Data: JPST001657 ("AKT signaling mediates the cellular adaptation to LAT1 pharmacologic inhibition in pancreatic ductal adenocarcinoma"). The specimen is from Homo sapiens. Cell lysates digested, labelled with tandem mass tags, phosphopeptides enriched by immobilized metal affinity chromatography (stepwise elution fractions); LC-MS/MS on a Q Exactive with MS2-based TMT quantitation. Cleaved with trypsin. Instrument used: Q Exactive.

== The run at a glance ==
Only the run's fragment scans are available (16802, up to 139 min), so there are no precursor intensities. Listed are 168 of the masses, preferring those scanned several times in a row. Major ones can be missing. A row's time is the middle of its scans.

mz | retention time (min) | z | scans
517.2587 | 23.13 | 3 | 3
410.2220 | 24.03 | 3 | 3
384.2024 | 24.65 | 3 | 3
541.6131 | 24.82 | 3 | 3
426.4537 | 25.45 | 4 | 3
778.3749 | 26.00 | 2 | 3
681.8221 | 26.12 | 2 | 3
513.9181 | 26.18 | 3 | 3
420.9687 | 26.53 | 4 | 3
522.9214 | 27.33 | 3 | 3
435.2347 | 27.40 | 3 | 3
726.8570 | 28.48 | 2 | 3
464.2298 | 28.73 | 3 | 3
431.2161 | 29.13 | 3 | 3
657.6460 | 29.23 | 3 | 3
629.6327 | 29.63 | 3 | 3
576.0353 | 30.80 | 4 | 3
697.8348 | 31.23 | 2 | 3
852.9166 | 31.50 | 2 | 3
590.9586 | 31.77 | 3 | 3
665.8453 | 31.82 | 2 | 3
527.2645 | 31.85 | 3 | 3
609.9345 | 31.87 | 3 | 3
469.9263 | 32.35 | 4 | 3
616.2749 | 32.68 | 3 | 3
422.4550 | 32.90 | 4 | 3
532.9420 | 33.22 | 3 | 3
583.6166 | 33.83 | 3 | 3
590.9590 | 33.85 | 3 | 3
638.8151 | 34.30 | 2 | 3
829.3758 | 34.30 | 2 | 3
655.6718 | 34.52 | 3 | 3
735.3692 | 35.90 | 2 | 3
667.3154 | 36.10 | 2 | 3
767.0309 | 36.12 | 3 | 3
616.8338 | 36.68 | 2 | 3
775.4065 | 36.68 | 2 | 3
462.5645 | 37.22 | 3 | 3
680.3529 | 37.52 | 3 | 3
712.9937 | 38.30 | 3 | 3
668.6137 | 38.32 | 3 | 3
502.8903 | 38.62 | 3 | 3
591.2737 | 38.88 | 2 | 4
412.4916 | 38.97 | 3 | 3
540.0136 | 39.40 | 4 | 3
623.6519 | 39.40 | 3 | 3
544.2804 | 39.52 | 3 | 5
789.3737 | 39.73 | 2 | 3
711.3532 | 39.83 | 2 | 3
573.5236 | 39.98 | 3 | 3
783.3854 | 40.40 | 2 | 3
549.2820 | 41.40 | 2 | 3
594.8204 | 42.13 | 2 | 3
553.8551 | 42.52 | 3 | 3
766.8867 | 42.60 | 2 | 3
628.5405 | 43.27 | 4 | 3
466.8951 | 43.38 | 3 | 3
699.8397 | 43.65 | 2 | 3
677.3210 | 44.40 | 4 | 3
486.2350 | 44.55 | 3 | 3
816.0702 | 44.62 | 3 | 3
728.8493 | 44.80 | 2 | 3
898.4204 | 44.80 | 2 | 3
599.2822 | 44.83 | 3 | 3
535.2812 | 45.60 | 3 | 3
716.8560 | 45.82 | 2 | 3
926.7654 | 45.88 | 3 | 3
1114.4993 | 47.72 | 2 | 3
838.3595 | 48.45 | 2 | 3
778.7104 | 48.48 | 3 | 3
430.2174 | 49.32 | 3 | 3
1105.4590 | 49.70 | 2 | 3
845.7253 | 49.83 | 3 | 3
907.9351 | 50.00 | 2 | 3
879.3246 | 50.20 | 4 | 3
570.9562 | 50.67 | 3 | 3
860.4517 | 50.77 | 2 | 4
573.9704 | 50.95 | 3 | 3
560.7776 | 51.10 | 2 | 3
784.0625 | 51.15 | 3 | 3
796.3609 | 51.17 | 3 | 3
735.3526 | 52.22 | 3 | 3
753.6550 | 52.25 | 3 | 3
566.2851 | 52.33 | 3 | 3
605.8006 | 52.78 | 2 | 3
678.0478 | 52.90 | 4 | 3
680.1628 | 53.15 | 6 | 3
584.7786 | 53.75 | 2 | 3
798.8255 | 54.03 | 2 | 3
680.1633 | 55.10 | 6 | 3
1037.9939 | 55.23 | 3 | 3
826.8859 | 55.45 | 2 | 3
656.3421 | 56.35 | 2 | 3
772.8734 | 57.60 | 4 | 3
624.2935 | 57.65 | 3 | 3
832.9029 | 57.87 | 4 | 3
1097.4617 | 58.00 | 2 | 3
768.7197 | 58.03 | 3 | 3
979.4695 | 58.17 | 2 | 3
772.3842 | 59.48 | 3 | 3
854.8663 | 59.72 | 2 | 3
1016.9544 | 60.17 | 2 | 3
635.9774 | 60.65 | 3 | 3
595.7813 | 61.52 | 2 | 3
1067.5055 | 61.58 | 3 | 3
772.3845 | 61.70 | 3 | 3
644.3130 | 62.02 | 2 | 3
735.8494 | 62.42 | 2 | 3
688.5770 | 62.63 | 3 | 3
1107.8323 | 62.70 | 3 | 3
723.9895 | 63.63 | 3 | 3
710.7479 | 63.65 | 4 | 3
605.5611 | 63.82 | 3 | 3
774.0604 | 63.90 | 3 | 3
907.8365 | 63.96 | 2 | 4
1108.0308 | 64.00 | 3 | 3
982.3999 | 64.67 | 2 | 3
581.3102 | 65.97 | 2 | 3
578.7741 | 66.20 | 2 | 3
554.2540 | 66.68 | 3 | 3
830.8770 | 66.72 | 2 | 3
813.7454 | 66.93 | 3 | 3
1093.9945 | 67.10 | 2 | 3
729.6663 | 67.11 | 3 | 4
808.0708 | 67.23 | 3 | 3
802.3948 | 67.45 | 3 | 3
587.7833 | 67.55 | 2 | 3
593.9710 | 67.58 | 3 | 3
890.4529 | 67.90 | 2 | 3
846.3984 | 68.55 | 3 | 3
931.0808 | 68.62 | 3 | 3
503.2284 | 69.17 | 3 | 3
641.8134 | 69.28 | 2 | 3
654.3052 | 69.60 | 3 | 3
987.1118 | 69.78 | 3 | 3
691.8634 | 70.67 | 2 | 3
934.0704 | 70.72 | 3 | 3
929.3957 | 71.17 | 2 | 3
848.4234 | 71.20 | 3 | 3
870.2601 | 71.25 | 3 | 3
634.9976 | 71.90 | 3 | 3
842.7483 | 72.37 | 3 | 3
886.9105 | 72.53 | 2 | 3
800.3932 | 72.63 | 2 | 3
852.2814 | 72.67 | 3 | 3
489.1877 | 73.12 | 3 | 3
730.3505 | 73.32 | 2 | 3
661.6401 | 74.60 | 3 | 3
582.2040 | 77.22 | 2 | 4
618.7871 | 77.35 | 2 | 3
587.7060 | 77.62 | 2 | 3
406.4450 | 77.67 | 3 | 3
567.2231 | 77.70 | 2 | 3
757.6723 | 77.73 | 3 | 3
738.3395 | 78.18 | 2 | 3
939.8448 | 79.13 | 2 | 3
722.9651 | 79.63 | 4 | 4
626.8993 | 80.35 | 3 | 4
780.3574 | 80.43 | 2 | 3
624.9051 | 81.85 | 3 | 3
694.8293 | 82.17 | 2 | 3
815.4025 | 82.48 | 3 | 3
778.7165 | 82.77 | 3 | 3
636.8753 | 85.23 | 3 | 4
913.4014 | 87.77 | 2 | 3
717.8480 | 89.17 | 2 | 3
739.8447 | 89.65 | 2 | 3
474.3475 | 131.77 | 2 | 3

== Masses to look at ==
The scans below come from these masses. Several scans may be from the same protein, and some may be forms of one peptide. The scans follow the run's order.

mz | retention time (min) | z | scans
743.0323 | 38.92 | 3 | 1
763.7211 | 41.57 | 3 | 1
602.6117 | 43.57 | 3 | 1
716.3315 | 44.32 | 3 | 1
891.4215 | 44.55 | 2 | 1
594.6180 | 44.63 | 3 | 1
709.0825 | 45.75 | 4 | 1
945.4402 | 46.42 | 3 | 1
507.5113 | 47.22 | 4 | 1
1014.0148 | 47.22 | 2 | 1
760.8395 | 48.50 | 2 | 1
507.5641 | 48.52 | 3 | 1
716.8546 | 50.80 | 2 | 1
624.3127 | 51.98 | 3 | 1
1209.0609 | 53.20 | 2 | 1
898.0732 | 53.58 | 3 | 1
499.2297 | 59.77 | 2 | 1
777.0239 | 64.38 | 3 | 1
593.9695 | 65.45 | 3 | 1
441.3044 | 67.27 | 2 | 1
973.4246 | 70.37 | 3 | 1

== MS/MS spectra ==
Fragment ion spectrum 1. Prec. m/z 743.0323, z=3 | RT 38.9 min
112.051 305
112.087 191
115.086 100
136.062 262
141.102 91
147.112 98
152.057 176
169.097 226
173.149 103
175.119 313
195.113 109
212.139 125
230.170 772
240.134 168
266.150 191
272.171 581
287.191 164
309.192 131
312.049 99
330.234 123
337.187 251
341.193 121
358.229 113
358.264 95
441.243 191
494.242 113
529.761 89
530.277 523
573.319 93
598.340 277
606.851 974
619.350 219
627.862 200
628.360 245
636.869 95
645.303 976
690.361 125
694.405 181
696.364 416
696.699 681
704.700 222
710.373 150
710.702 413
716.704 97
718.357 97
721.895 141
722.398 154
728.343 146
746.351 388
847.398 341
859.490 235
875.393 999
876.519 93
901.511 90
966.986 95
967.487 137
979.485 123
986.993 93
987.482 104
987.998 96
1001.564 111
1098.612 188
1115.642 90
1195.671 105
Match: (tmt)-GAGDDTEPPAAPARPRS(ph)PR - 0.99
Peak assignments:
imm. R-NH3	112.087
y1	175.119
intact tag	230.170
int PAA	240.134
int PPA	266.150
y2	272.171
b1	287.191
a2	330.234
int PPAA	337.187
y3-H3PO4	341.193
b2	358.229
b4	530.277
y12-H3PO4 2+	627.862
y12-H3PO4 2+ iso1	628.360
b5	645.303
parent-H3PO4 3+	710.373
a6	718.357
b6-H2O	728.343
b6	746.351
a7	847.398
b7	875.393

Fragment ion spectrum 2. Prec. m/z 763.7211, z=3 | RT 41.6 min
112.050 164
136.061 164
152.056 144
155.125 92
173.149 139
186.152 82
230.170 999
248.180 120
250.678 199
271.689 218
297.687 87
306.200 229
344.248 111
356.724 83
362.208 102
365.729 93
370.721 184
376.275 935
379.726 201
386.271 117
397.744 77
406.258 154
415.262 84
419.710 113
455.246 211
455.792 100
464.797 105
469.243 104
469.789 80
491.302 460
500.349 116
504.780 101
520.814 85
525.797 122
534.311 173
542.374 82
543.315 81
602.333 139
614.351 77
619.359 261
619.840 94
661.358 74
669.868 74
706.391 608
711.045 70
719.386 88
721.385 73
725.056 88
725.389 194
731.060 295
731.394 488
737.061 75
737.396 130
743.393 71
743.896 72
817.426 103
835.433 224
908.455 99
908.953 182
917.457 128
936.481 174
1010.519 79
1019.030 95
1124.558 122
Match: (tmt)-RRS(ph)EVVESTTESQDK(tmt) - 0.99
Peak assignments:
intact tag	230.170
b2 2+	271.689
b3-H3PO4 2+	306.200
b4-H3PO4 2+	370.721
y1	376.275
b1	386.271
b4 2+	419.710
b5 2+	469.243
b6-H3PO4 2+	469.789
y2	491.302
b7-H3PO4 2+	534.311
b2	542.374
y3-NH3	602.333
y3	619.359
y4	706.391
parent-H3PO4 3+	731.060
parent-H3PO4 3+ iso1	731.394
b11-H3PO4 2+	743.393
b11-H3PO4 2+ iso1	743.896
y5-H2O	817.426
y5	835.433
b14-H3PO4 2+	908.455
b14-H3PO4 2+ iso1	908.953
y6	936.481
y8	1124.558

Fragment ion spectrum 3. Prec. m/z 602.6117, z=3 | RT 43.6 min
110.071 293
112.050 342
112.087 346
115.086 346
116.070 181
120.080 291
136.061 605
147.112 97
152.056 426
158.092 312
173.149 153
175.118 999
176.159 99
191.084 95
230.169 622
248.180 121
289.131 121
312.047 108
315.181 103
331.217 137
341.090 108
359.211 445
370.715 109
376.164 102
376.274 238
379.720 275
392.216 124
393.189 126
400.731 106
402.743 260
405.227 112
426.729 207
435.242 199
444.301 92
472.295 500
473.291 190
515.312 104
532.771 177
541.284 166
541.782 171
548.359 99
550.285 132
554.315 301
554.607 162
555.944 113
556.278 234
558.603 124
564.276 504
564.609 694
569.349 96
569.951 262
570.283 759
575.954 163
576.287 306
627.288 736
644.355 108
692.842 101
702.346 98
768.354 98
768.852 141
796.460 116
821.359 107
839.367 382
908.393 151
Match: (tmt)-ERERS(ph)PDSFSMR - 0.99
Peak assignments:
imm. R-NH3	112.087
imm. F	120.080
y1-NH3	158.092
y1	175.118
intact tag	230.169
y2-NH3	289.131
a1	331.217
b1	359.211
y3-NH3	376.164
b4-NH3 2+	392.216
y3	393.189
b4 2+	400.731
b5-H3PO4 2+	435.242
b2	515.312
b7-H3PO4 2+	541.284
b7-H3PO4 2+ iso1	541.782
parent-H3PO4 3+	569.951
y5	627.288
b3	644.355
y7-H2O	821.359
y7	839.367
y8-H3PO4	908.393

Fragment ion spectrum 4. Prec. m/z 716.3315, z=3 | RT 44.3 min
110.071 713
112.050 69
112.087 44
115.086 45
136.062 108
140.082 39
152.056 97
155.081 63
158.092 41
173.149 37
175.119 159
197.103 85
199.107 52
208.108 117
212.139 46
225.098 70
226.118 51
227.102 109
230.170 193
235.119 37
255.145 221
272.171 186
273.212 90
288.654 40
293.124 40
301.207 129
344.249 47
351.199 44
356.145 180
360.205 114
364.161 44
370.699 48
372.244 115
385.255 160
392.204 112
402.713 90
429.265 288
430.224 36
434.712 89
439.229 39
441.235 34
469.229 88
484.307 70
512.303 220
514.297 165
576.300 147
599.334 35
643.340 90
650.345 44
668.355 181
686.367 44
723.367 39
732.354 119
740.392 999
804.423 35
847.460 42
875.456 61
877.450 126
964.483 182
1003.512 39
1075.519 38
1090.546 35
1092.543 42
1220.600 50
Match: (tmt)-AAGM(ox)SS(ph)PGAQSHPEELPR - 0.75 / (tmt)-AAGM(ox)S(ph)SPGAQSHPEELPR - 0.25
Peak assignments (top candidate):
imm. H	110.071
imm. R-NH3	112.087
int PG	155.081
y1-NH3	158.092
y1	175.119
int SH-CO	197.103
int PE-CO	199.107
int SH	225.098
int PGA	226.118
int PE	227.102
intact tag	230.170
int HP	235.119
y2-NH3	255.145
y2	272.171
a1	273.212
b1	301.207
a2	344.249
int PEE	356.145
int HPE	364.161
y6 2+	370.699
b2	372.244
y3	385.255
b3	429.265
y7-H2O 2+	430.224
y7 2+	439.229
int PEEL	469.229
b4-CH4SO	512.303
y4	514.297
b4	576.300
b5-CH4SO	599.334
y5	643.340
y6-NH3	723.367
b6-H3PO4	732.354
y6	740.392
y7	877.450
y8	964.483
y9-NH3	1075.519
y9	1092.543
y11	1220.600

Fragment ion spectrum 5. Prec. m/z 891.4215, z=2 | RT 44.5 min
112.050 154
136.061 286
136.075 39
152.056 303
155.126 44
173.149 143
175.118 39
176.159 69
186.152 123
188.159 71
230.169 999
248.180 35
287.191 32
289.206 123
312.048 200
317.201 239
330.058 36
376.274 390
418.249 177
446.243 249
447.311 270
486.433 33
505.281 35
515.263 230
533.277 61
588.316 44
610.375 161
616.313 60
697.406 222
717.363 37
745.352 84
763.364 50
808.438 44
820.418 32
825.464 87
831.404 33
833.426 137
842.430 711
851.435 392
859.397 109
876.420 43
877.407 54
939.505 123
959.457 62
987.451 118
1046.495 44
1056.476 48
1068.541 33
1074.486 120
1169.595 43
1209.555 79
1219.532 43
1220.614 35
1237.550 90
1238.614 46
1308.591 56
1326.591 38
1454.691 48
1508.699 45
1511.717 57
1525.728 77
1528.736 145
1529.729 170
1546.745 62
Match: (tmt)-SES(ph)TENQSYAK(tmt) - 0.75 / (tmt)-SEST(ph)ENQSYAK(tmt) - 0.25
Peak assignments (top candidate):
imm. Y	136.075
intact tag	230.169
a1	289.206
b1	317.201
y1	376.274
a2	418.249
b2	446.243
y2	447.311
b3-H3PO4	515.263
y3	610.375
b4-H3PO4	616.313
y4	697.406
b5-H3PO4	745.352
y5-NH3	808.438
y5	825.464
parent-H3PO4 2+	842.430
b6-H3PO4	859.397
y6	939.505
b7-H3PO4	987.451
y7	1068.541
b8-H3PO4	1074.486
y8	1169.595
b9-H3PO4	1237.550
y9-H3PO4	1238.614
b10-H3PO4	1308.591

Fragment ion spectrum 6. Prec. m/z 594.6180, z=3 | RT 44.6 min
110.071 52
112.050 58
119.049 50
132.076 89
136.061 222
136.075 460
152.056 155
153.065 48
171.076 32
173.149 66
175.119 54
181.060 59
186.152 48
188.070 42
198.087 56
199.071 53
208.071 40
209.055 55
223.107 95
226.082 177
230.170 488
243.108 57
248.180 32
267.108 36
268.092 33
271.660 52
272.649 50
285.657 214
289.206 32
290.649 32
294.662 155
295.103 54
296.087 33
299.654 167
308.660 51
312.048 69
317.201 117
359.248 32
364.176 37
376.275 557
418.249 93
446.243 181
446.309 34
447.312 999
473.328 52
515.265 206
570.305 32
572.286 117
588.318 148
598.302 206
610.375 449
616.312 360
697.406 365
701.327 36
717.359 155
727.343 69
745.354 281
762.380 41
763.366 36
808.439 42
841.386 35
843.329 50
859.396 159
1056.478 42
Match: (tmt)-SES(ph)TENQSYAK(tmt) - 0.85 / (tmt)-SEST(ph)ENQSYAK(tmt) - 0.10
Peak assignments (top candidate):
imm. Y	136.075
intact tag	230.170
int NQ	243.108
a1	289.206
b1	317.201
y1-NH3	359.248
y1	376.275
a2	418.249
b2	446.243
y2	447.312
b3-H3PO4	515.265
y3	610.375
b4-H3PO4	616.312
y4	697.406
b5-H3PO4	745.354
y5-NH3	808.439
b5	843.329
b6-H3PO4	859.396

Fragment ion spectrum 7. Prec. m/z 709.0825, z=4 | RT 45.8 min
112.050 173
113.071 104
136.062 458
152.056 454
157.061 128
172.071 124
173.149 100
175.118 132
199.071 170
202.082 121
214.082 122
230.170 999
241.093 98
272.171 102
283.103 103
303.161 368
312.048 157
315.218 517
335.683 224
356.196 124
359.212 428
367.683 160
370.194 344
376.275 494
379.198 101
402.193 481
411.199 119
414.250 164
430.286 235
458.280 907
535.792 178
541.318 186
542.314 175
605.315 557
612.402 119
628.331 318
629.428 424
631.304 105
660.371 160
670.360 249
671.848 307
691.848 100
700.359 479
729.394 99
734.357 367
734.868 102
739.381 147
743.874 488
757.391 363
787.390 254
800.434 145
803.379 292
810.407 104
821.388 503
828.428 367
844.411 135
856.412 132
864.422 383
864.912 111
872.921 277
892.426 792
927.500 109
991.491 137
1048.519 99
Match: (tmt)-EVM(ox)ESAVGNSSGSGQNEES(ph)PRK(tmt) - 0.99
Peak assignments:
int GN	172.071
int NS	202.082
intact tag	230.170
y3 2+	315.218
b1	359.212
y1	376.275
y5-H3PO4 2+	414.250
a2	430.286
b2	458.280
y7-H3PO4 2+	535.792
b3-CH4SO	541.318
b3	605.315
y3-NH3	612.402
y9-H3PO4 2+	628.331
y3	629.428
b4-CH4SO	670.360
y10-H3PO4 2+	671.848
y11-H3PO4 2+	700.359
b4	734.357
y12-H3PO4 2+	743.874
b5-CH4SO	757.391
y13-H3PO4 2+	787.390
b5-H2O	803.379
b5	821.388
b6-CH4SO	828.428
y14-H3PO4 2+	844.411
y15-H3PO4 2+	872.921
b6	892.426
b7-CH4SO	927.500
b7	991.491
b8	1048.519

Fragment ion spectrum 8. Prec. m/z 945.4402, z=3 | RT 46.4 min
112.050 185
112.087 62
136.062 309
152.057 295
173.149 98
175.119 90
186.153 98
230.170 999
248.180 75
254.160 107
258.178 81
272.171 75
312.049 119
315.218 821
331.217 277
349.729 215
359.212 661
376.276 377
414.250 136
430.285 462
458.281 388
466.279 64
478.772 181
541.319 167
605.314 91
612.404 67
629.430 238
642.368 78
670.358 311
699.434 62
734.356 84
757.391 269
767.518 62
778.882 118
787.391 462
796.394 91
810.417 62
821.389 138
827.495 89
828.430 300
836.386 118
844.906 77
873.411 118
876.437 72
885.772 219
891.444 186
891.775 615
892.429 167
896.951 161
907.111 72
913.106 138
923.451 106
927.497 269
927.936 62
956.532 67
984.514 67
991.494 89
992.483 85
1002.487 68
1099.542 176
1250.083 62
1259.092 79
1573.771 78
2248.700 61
Match: (tmt)-EVM(ox)ESAVGNSSGSGQNEES(ph)PRK(tmt) at M+1 - 0.95
Peak assignments:
imm. R-NH3	112.087
intact tag	230.170
int PR	254.160
y2-NH3 2+	258.178
y3 2+	315.218
a1	331.217
y4-H3PO4 2+	349.729
b1	359.212
y1	376.276
y5-H3PO4 2+	414.250
a2	430.285
b2	458.281
y6-H3PO4 2+	478.772
b3-CH4SO	541.319
b3	605.314
y3-NH3	612.404
y3	629.430
b4-CH4SO	670.358
b4	734.356
b5-CH4SO	757.391
y13-H3PO4 2+	787.391
b5	821.389
y5-H3PO4	827.495
b6-CH4SO	828.430
y13 2+	836.386
b6	892.429
b7-CH4SO	927.497
y6-H3PO4	956.532
b8-CH4SO	984.514
b7	991.494
y13-H3PO4	1573.771

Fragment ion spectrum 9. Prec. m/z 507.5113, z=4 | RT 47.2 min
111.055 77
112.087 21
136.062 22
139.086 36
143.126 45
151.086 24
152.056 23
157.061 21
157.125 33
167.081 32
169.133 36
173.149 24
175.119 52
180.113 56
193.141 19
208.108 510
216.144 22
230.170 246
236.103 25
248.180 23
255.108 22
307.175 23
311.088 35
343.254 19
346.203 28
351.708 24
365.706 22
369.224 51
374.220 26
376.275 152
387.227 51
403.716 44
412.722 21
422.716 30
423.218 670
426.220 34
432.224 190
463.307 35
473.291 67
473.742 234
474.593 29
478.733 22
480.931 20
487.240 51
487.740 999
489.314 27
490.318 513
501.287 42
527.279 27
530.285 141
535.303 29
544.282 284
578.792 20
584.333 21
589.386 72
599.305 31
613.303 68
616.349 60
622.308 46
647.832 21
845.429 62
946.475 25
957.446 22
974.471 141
Match: (tmt)-RSQEDEIS(ph)SPVNK(tmt) - 0.75 / (tmt)-RSQEDEISS(ph)PVNK(tmt) - 0.25
Peak assignments (top candidate):
imm. R-NH3	112.087
intact tag	230.170
b4 2+	365.706
y1	376.275
b5 2+	423.218
y2-NH3	473.291
b6-H2O 2+	478.733
b6 2+	487.740
y2	490.318
y7 2+	527.279
b7 2+	544.282
b8-H3PO4 2+	578.792
b3-NH3	584.333
y3	589.386
b9-H3PO4 2+	622.308
b5	845.429
a6	946.475
b6-NH3	957.446
b6	974.471

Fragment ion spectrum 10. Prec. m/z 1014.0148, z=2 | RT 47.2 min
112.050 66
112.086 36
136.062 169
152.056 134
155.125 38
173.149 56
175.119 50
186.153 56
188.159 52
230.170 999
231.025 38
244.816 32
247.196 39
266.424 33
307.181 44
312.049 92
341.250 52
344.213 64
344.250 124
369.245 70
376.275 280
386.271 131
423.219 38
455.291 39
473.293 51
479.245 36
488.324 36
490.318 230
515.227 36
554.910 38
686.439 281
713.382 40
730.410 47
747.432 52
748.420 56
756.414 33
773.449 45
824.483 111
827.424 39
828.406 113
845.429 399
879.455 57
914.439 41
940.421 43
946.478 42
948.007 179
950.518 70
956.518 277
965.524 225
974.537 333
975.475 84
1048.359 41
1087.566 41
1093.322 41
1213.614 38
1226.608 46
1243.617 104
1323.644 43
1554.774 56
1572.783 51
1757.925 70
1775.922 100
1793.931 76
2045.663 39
Match: (tmt)-RSQEDEISS(ph)PVNK(tmt) - 0.80 / (tmt)-RSQEDEIS(ph)SPVNK(tmt) - 0.20
Peak assignments (top candidate):
imm. R-NH3	112.086
intact tag	230.170
y1	376.275
b1	386.271
b2-H2O	455.291
y2-NH3	473.293
y2	490.318
y4	686.439
b4-NH3	713.382
b4	730.410
b5-H2O	827.424
b5-NH3	828.406
b5	845.429
b7	1087.566
b9-H3PO4	1243.617

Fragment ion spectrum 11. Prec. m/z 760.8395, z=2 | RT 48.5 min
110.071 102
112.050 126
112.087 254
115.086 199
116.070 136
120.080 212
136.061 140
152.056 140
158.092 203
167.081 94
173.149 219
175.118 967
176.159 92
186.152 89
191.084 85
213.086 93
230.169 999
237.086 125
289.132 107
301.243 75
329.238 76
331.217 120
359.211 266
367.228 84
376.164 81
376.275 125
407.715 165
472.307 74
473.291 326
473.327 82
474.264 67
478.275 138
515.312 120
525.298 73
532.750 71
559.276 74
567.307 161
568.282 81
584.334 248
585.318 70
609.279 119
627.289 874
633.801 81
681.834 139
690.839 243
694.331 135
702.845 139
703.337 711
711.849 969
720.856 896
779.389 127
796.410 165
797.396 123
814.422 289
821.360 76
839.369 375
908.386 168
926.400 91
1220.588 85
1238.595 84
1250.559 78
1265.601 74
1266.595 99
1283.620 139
Compared with scan 3, the neutral mass is about 285.15 Da lighter. The peaks in common include scan 3's b1, b2, y1, y5 and y7.
Match: (tmt)-ERS(ph)PDSFSMR - 0.60 / (tmt)-ERSPDS(ph)FSMR - 0.35
Peak assignments (top candidate):
imm. R-NH3	112.087
imm. F	120.080
y1-NH3	158.092
y1	175.118
intact tag	230.169
y2-NH3	289.132
a1	331.217
b1	359.211
y3-NH3	376.164
b2	515.312
y9-H3PO4 2+	532.750
b8-H3PO4 2+	559.276
b3-H3PO4	584.334
y5-H2O	609.279
y5	627.289
parent-H3PO4 2+	711.849
b5-H3PO4	796.410
y7-H2O	821.360
y7	839.369
y8-H3PO4	908.386

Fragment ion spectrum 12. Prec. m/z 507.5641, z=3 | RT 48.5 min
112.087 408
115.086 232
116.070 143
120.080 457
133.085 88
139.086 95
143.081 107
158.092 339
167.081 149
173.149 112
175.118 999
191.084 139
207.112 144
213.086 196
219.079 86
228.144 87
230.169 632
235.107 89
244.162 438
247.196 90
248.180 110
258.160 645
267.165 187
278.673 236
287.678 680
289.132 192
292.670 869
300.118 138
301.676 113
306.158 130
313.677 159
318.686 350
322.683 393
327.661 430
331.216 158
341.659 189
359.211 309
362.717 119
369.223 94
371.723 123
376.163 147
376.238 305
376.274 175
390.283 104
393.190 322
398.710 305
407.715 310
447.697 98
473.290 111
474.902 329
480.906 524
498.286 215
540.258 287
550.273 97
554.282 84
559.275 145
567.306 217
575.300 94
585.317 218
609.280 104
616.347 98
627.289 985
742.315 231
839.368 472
Relative to scan 3, the neutral mass is about 285.14 Da lighter. Recurring here: scan 3's b1, y1, y3, y5 and y7. Moved by the same mass, divided by the ion's charge: scan 3's b4 2+ to 258.160 (b2 2+ here).
Match: (tmt)-ERS(ph)PDSFSMR - 0.99
Peak assignments:
imm. R-NH3	112.087
imm. F	120.080
y1-NH3	158.092
y1	175.118
int SM-CO	191.084
int SF-CO	207.112
int PD	213.086
int SM	219.079
intact tag	230.169
int SF	235.107
b2 2+	258.160
y2-NH3	289.132
b3-H3PO4 2+	292.670
int PDS	300.118
y2	306.158
a1	331.216
b3 2+	341.659
b1	359.211
y3-NH3	376.163
y3	393.190
b5-H3PO4 2+	398.710
b5 2+	447.697
parent-H3PO4 3+	474.902
b2-NH3	498.286
y4	540.258
b8-H3PO4 2+	559.275
y5-H2O	609.280
y5	627.289
y6	742.315
y7	839.368

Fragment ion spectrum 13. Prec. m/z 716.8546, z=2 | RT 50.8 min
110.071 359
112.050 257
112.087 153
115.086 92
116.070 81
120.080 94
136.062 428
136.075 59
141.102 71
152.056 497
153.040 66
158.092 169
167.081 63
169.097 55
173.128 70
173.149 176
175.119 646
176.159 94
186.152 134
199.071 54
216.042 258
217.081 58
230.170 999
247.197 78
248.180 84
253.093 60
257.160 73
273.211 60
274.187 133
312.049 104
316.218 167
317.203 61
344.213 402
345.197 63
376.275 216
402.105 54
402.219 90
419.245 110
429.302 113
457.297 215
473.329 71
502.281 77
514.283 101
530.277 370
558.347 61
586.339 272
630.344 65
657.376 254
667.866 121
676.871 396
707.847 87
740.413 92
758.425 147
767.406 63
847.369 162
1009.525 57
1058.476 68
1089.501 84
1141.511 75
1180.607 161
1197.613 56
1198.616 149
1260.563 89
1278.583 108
Match: (tmt)-NLEATY(ph)GTVR - 0.98
Peak assignments:
imm. R-NH3	112.087
imm. Y	136.075
y1-NH3	158.092
y1	175.119
imm. Y(ph)	216.042
intact tag	230.170
y2-NH3	257.160
y2	274.187
a1	316.218
b1	344.213
int TY(ph)G	402.105
a2	429.302
b2	457.297
a3	558.347
b3	586.339
b4	657.376
parent-H3PO4 2+	667.866
parent-H2O 2+	707.847
b5-H2O	740.413
b5	758.425
y7	847.369
b7	1058.476
y9	1089.501
b8-H2O	1141.511

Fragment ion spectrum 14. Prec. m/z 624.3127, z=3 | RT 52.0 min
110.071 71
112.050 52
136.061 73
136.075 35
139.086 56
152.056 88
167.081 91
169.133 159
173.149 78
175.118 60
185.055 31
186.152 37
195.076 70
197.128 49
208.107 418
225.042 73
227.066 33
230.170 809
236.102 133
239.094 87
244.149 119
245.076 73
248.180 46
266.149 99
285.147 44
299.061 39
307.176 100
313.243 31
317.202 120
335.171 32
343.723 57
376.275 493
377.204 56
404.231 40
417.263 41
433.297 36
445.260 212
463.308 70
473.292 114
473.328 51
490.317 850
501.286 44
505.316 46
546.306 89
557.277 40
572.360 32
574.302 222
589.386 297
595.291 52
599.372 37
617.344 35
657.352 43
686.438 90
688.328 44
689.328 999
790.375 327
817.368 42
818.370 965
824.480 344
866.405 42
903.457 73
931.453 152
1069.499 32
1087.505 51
Match: (tmt)-SQEDEISS(ph)PVNK(tmt) - 0.70 / (tmt)-SQEDEIS(ph)SPVNK(tmt) - 0.30
Peak assignments (top candidate):
int PV-CO	169.133
int PV	197.128
int ED-H2O	227.066
intact tag	230.170
int ED	245.076
b1	317.202
y4 2+	343.723
y1	376.275
a2	417.263
b2	445.260
y2-NH3	473.292
y2	490.317
a3	546.306
b3-NH3	557.277
y3-NH3	572.360
b3	574.302
y3	589.386
y4	686.438
b4	689.328
a5	790.375
b5	818.370
a6	903.457
b6	931.453
b8-H3PO4	1087.505

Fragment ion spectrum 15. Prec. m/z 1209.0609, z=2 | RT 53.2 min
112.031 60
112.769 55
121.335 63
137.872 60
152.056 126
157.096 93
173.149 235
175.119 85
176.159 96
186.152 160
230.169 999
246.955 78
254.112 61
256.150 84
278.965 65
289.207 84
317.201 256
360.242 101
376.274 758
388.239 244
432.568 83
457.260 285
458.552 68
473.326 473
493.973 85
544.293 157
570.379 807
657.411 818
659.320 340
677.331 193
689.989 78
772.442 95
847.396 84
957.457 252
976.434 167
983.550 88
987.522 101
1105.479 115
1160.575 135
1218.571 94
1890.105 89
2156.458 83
Match: (tmt)-SASSDTS(ph)EELNSQDSPPK(tmt) - 0.40 / (tmt)-SASSDT(ph)SEELNSQDSPPK(tmt) - 0.40 / (tmt)-SAS(ph)SDTSEELNSQDSPPK(tmt) - 0.10
Peak assignments (top candidate):
intact tag	230.169
a1	289.207
b1	317.201
a2	360.242
y1	376.274
b2	388.239
b3-H2O	457.260
y2	473.326
b4-H2O	544.293
y3	570.379
y4	657.411
b5-H2O	659.320
b5	677.331
y5	772.442
b7-H3PO4	847.396
b8-H3PO4	976.434
y7	987.522
b9-H3PO4	1105.479
b10-H3PO4	1218.571

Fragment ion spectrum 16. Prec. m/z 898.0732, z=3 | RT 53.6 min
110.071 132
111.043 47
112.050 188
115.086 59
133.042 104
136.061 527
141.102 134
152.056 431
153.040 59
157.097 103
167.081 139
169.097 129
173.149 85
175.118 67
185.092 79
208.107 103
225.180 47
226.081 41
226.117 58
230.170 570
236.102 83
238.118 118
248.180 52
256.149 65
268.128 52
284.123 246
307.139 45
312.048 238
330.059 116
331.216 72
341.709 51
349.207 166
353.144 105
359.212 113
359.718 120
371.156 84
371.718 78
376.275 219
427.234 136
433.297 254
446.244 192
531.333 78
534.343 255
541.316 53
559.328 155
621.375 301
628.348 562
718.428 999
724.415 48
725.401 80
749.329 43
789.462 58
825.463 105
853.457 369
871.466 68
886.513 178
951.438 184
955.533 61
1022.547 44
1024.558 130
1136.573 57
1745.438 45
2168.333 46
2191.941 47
Match: (tmt)-ESIS(ph)PQPADSAC(cam)SS(ph)PAPSTGK(tmt) - 0.85 / (tmt)-ESIS(ph)PQPADS(ph)AC(cam)SSPAPSTGK(tmt) - 0.05 / (tmt)-ESIS(ph)PQPADSAC(cam)S(ph)SPAPSTGK(tmt) - 0.05
Peak assignments (top candidate):
imm. C(cam)	133.042
int PA-CO	141.102
int PS-CO	157.097
int PS-H2O	167.081
int PA	169.097
int PS	185.092
int PQ	226.117
intact tag	230.170
int PAD	284.123
a1	331.216
b1	359.212
y5 2+	359.718
int PADS	371.156
y1	376.275
y2	433.297
b2	446.244
a3	531.333
y3	534.343
b3-H2O	541.316
b3	559.328
y4	621.375
b4-H3PO4	628.348
y5	718.428
b5-H3PO4	725.401
y6	789.462
b6-H3PO4	853.457
y7	886.513
b6	951.438
y8-H3PO4	955.533
b9-H3PO4	1136.573

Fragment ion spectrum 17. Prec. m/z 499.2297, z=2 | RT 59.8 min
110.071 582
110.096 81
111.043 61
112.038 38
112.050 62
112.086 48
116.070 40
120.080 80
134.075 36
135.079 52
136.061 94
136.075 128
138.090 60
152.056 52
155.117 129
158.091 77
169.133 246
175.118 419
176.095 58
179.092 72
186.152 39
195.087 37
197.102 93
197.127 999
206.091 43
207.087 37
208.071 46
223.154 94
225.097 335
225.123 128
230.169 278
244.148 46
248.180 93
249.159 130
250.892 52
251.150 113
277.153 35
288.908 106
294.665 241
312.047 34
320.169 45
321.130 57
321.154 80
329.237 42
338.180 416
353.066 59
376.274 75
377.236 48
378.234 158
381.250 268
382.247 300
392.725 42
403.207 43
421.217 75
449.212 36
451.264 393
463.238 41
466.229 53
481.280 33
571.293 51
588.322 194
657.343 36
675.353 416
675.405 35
Match: (ac)-S(ph)LSHLYR - 0.99
Peak assignments:
imm. H	110.071
imm. R-NH3	112.086
imm. Y	136.075
y1-NH3	158.091
y1	175.118
b2-H3PO4	225.123
y4 2+	294.665
y2-H2O	320.169
y2-NH3	321.154
y2	338.180
b4-H3PO4	449.212
y3	451.264
y4-NH3	571.293
y4	588.322
y5-H2O	657.343
y5	675.353

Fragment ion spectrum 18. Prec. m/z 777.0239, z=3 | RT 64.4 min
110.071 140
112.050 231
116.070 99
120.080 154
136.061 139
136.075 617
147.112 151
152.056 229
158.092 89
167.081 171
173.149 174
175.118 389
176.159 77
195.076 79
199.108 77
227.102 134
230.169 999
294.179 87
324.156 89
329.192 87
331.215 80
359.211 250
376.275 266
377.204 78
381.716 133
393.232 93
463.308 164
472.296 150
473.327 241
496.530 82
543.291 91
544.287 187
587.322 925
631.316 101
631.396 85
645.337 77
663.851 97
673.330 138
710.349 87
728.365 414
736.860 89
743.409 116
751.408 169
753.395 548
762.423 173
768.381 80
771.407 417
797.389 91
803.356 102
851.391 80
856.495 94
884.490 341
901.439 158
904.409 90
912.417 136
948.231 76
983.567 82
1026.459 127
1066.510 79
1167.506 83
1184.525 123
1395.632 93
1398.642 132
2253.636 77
Match: (tmt)-ELDPSLVSANDS(ph)PSGM(ox)QTR - 0.60 / (tmt)-ELDPSLVSANDSPS(ph)GM(ox)QTR - 0.15 / (tmt)-ELDPSLVS(ph)ANDSPSGM(ox)QTR - 0.10 / (tmt)-ELDPSLVSANDSPSGM(ox)QT(ph)R - 0.05
Peak assignments (top candidate):
y1-NH3	158.092
y1	175.118
intact tag	230.169
a1	331.215
b1	359.211
b2	472.296
b3	587.322
y6-CH4SO	631.316
y7-CH4SO	728.365
a5	743.409
b5-H2O	753.395
b5	771.407
a6	856.495
b6	884.490
b7	983.567

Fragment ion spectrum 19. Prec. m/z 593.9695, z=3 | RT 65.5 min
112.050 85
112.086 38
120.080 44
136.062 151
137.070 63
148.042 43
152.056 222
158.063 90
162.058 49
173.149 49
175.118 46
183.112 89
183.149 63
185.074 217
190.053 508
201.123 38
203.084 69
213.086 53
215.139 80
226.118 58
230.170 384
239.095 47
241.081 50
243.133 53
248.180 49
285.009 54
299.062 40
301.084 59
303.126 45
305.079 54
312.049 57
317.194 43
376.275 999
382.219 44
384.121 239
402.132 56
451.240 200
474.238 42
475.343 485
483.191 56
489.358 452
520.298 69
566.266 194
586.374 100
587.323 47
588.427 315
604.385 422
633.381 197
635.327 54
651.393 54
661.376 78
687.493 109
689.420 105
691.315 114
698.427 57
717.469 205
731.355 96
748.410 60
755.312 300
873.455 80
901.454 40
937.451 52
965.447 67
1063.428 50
Match: (ac)-M(ox)DPQRS(ph)PLLEVK(tmt) - 0.99
Peak assignments:
imm. R-NH3	112.086
a1	162.058
b1	190.053
int DP	213.086
int LE-CO	215.139
int PQ	226.118
intact tag	230.170
b2-CH4SO	241.081
int LE	243.133
b2	305.079
y1	376.275
int PQR	382.219
b3-H2O	384.121
b3	402.132
y2	475.343
y3-H2O	586.374
y3	604.385
y10-H3PO4 2+	689.420
y4	717.469
b6-H3PO4	755.312
b8-H3PO4	965.447
b8	1063.428

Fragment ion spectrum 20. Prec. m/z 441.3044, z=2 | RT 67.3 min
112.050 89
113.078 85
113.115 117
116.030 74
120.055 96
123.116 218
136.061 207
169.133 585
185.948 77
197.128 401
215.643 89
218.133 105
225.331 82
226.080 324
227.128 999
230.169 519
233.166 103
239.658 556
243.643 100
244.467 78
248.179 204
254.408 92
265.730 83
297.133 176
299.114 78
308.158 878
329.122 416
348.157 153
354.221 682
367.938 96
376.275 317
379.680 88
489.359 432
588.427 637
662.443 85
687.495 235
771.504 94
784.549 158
Match: no reliable match

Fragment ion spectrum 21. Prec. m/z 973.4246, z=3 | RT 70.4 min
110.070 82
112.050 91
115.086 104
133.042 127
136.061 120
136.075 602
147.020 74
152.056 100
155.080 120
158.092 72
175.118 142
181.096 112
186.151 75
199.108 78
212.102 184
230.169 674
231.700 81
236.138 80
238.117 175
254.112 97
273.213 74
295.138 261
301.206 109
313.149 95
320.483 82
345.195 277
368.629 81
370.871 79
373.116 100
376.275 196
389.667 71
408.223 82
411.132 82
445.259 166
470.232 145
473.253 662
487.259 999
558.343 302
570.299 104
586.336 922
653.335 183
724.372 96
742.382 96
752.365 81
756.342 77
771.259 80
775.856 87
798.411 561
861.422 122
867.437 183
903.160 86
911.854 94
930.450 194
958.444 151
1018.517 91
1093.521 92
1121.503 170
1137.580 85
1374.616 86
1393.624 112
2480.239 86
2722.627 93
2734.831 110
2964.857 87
Match: (tmt)-DQLPDC(cam)YSTT(ph)PGGTLYATT(ph)PGGTR - 0.45 / (tmt)-DQLPDC(cam)YSTTPGGT(ph)LYATT(ph)PGGTR - 0.35 / (tmt)-DQLPDC(cam)YSTTPGGTLY(ph)ATT(ph)PGGTR - 0.10 / something unlisted - 0.10
Peak assignments (top candidate):
imm. C(cam)	133.042
imm. Y	136.075
int PG	155.080
y1-NH3	158.092
y1	175.118
int PGG	212.102
intact tag	230.169
int PGGT	313.149
b1	345.195
int PDC(cam)	373.116
int C(cam)YS	411.132
a2	445.259
y5-NH3	470.232
b2	473.253
y5	487.259
a3	558.343
y6-H3PO4	570.299
b3	586.336
y8-H3PO4	742.382
y15-H3PO4 2+	756.342
b5	798.411
a6	930.450
b6	958.444
y10-H3PO4	1018.517
b7	1121.503

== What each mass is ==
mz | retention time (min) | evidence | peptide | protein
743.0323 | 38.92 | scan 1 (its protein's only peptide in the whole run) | (tmt)-GAGDDTEPPAAPARPRS(ph)PR | CBARP (rests on one peptide)
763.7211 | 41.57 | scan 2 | (tmt)-RRS(ph)EVVESTTESQDK(tmt) | RIF1
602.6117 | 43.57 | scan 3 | (tmt)-ERERS(ph)PDSFSMR | RPGR
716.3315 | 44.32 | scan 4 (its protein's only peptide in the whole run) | (tmt)-AAGM(ox)SS(ph)PGAQSHPEELPR (site uncertain) | MYO9B (rests on one peptide)
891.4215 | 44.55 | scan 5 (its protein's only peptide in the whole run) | (tmt)-SES(ph)TENQSYAK(tmt) (site uncertain) | ERBIN (rests on one peptide)
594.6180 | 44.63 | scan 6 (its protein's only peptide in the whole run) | (tmt)-SES(ph)TENQSYAK(tmt) (site uncertain) | ERBIN (rests on one peptide)
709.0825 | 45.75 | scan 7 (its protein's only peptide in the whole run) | (tmt)-EVM(ox)ESAVGNSSGSGQNEES(ph)PRK(tmt) | FBXO28 (rests on one peptide)
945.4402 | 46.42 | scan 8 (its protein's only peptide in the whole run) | (tmt)-EVM(ox)ESAVGNSSGSGQNEES(ph)PRK(tmt) at M+1 | FBXO28 (rests on one peptide)
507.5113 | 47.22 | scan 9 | (tmt)-RSQEDEIS(ph)SPVNK(tmt) (site uncertain) | RIF1
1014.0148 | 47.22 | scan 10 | (tmt)-RSQEDEISS(ph)PVNK(tmt) (site uncertain) | RIF1
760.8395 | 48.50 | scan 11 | (tmt)-ERS(ph)PDSFSMR (site uncertain) | RPGR
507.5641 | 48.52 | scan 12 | (tmt)-ERS(ph)PDSFSMR | RPGR
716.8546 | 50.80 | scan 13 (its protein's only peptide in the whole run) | (tmt)-NLEATY(ph)GTVR | ANKRD26 (rests on one peptide)
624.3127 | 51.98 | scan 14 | (tmt)-SQEDEISS(ph)PVNK(tmt) (site uncertain) | RIF1
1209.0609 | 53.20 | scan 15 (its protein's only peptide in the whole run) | (tmt)-SASSDTS(ph)EELNSQDSPPK(tmt) (site uncertain) | NHERF1 (rests on one peptide)
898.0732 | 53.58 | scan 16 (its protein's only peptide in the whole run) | (tmt)-ESIS(ph)PQPADSAC(cam)SS(ph)PAPSTGK(tmt) (site uncertain) | SENP6 (rests on one peptide)
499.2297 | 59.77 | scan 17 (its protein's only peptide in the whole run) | (ac)-S(ph)LSHLYR | TFIP11 (rests on one peptide)
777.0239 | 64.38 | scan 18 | (tmt)-ELDPSLVSANDS(ph)PSGM(ox)QTR (site uncertain) | RIF1
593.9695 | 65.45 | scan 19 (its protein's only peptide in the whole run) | (ac)-M(ox)DPQRS(ph)PLLEVK(tmt) | KIFC1 (rests on one peptide)
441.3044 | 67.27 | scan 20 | unknown | -
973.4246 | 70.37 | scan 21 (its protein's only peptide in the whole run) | (tmt)-DQLPDC(cam)YSTT(ph)PGGTLYATT(ph)PGGTR (site uncertain) | EIF4EBP3 (rests on one peptide)

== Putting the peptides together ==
- Scans 2, 9, 10, 14 and 18: 4 peptides of Telomere-associated protein RIF1 (RIF1, Q5UIP0). These scans cover residues 1420-1434, 2150-2168 and 2188-2200 of its 2472 residues.
- Scans 3, 11 and 12: 2 peptides of X-linked retinitis pigmentosa GTPase regulator (RPGR, Q92834). These scans cover residues 414-425 of its 1020 residues.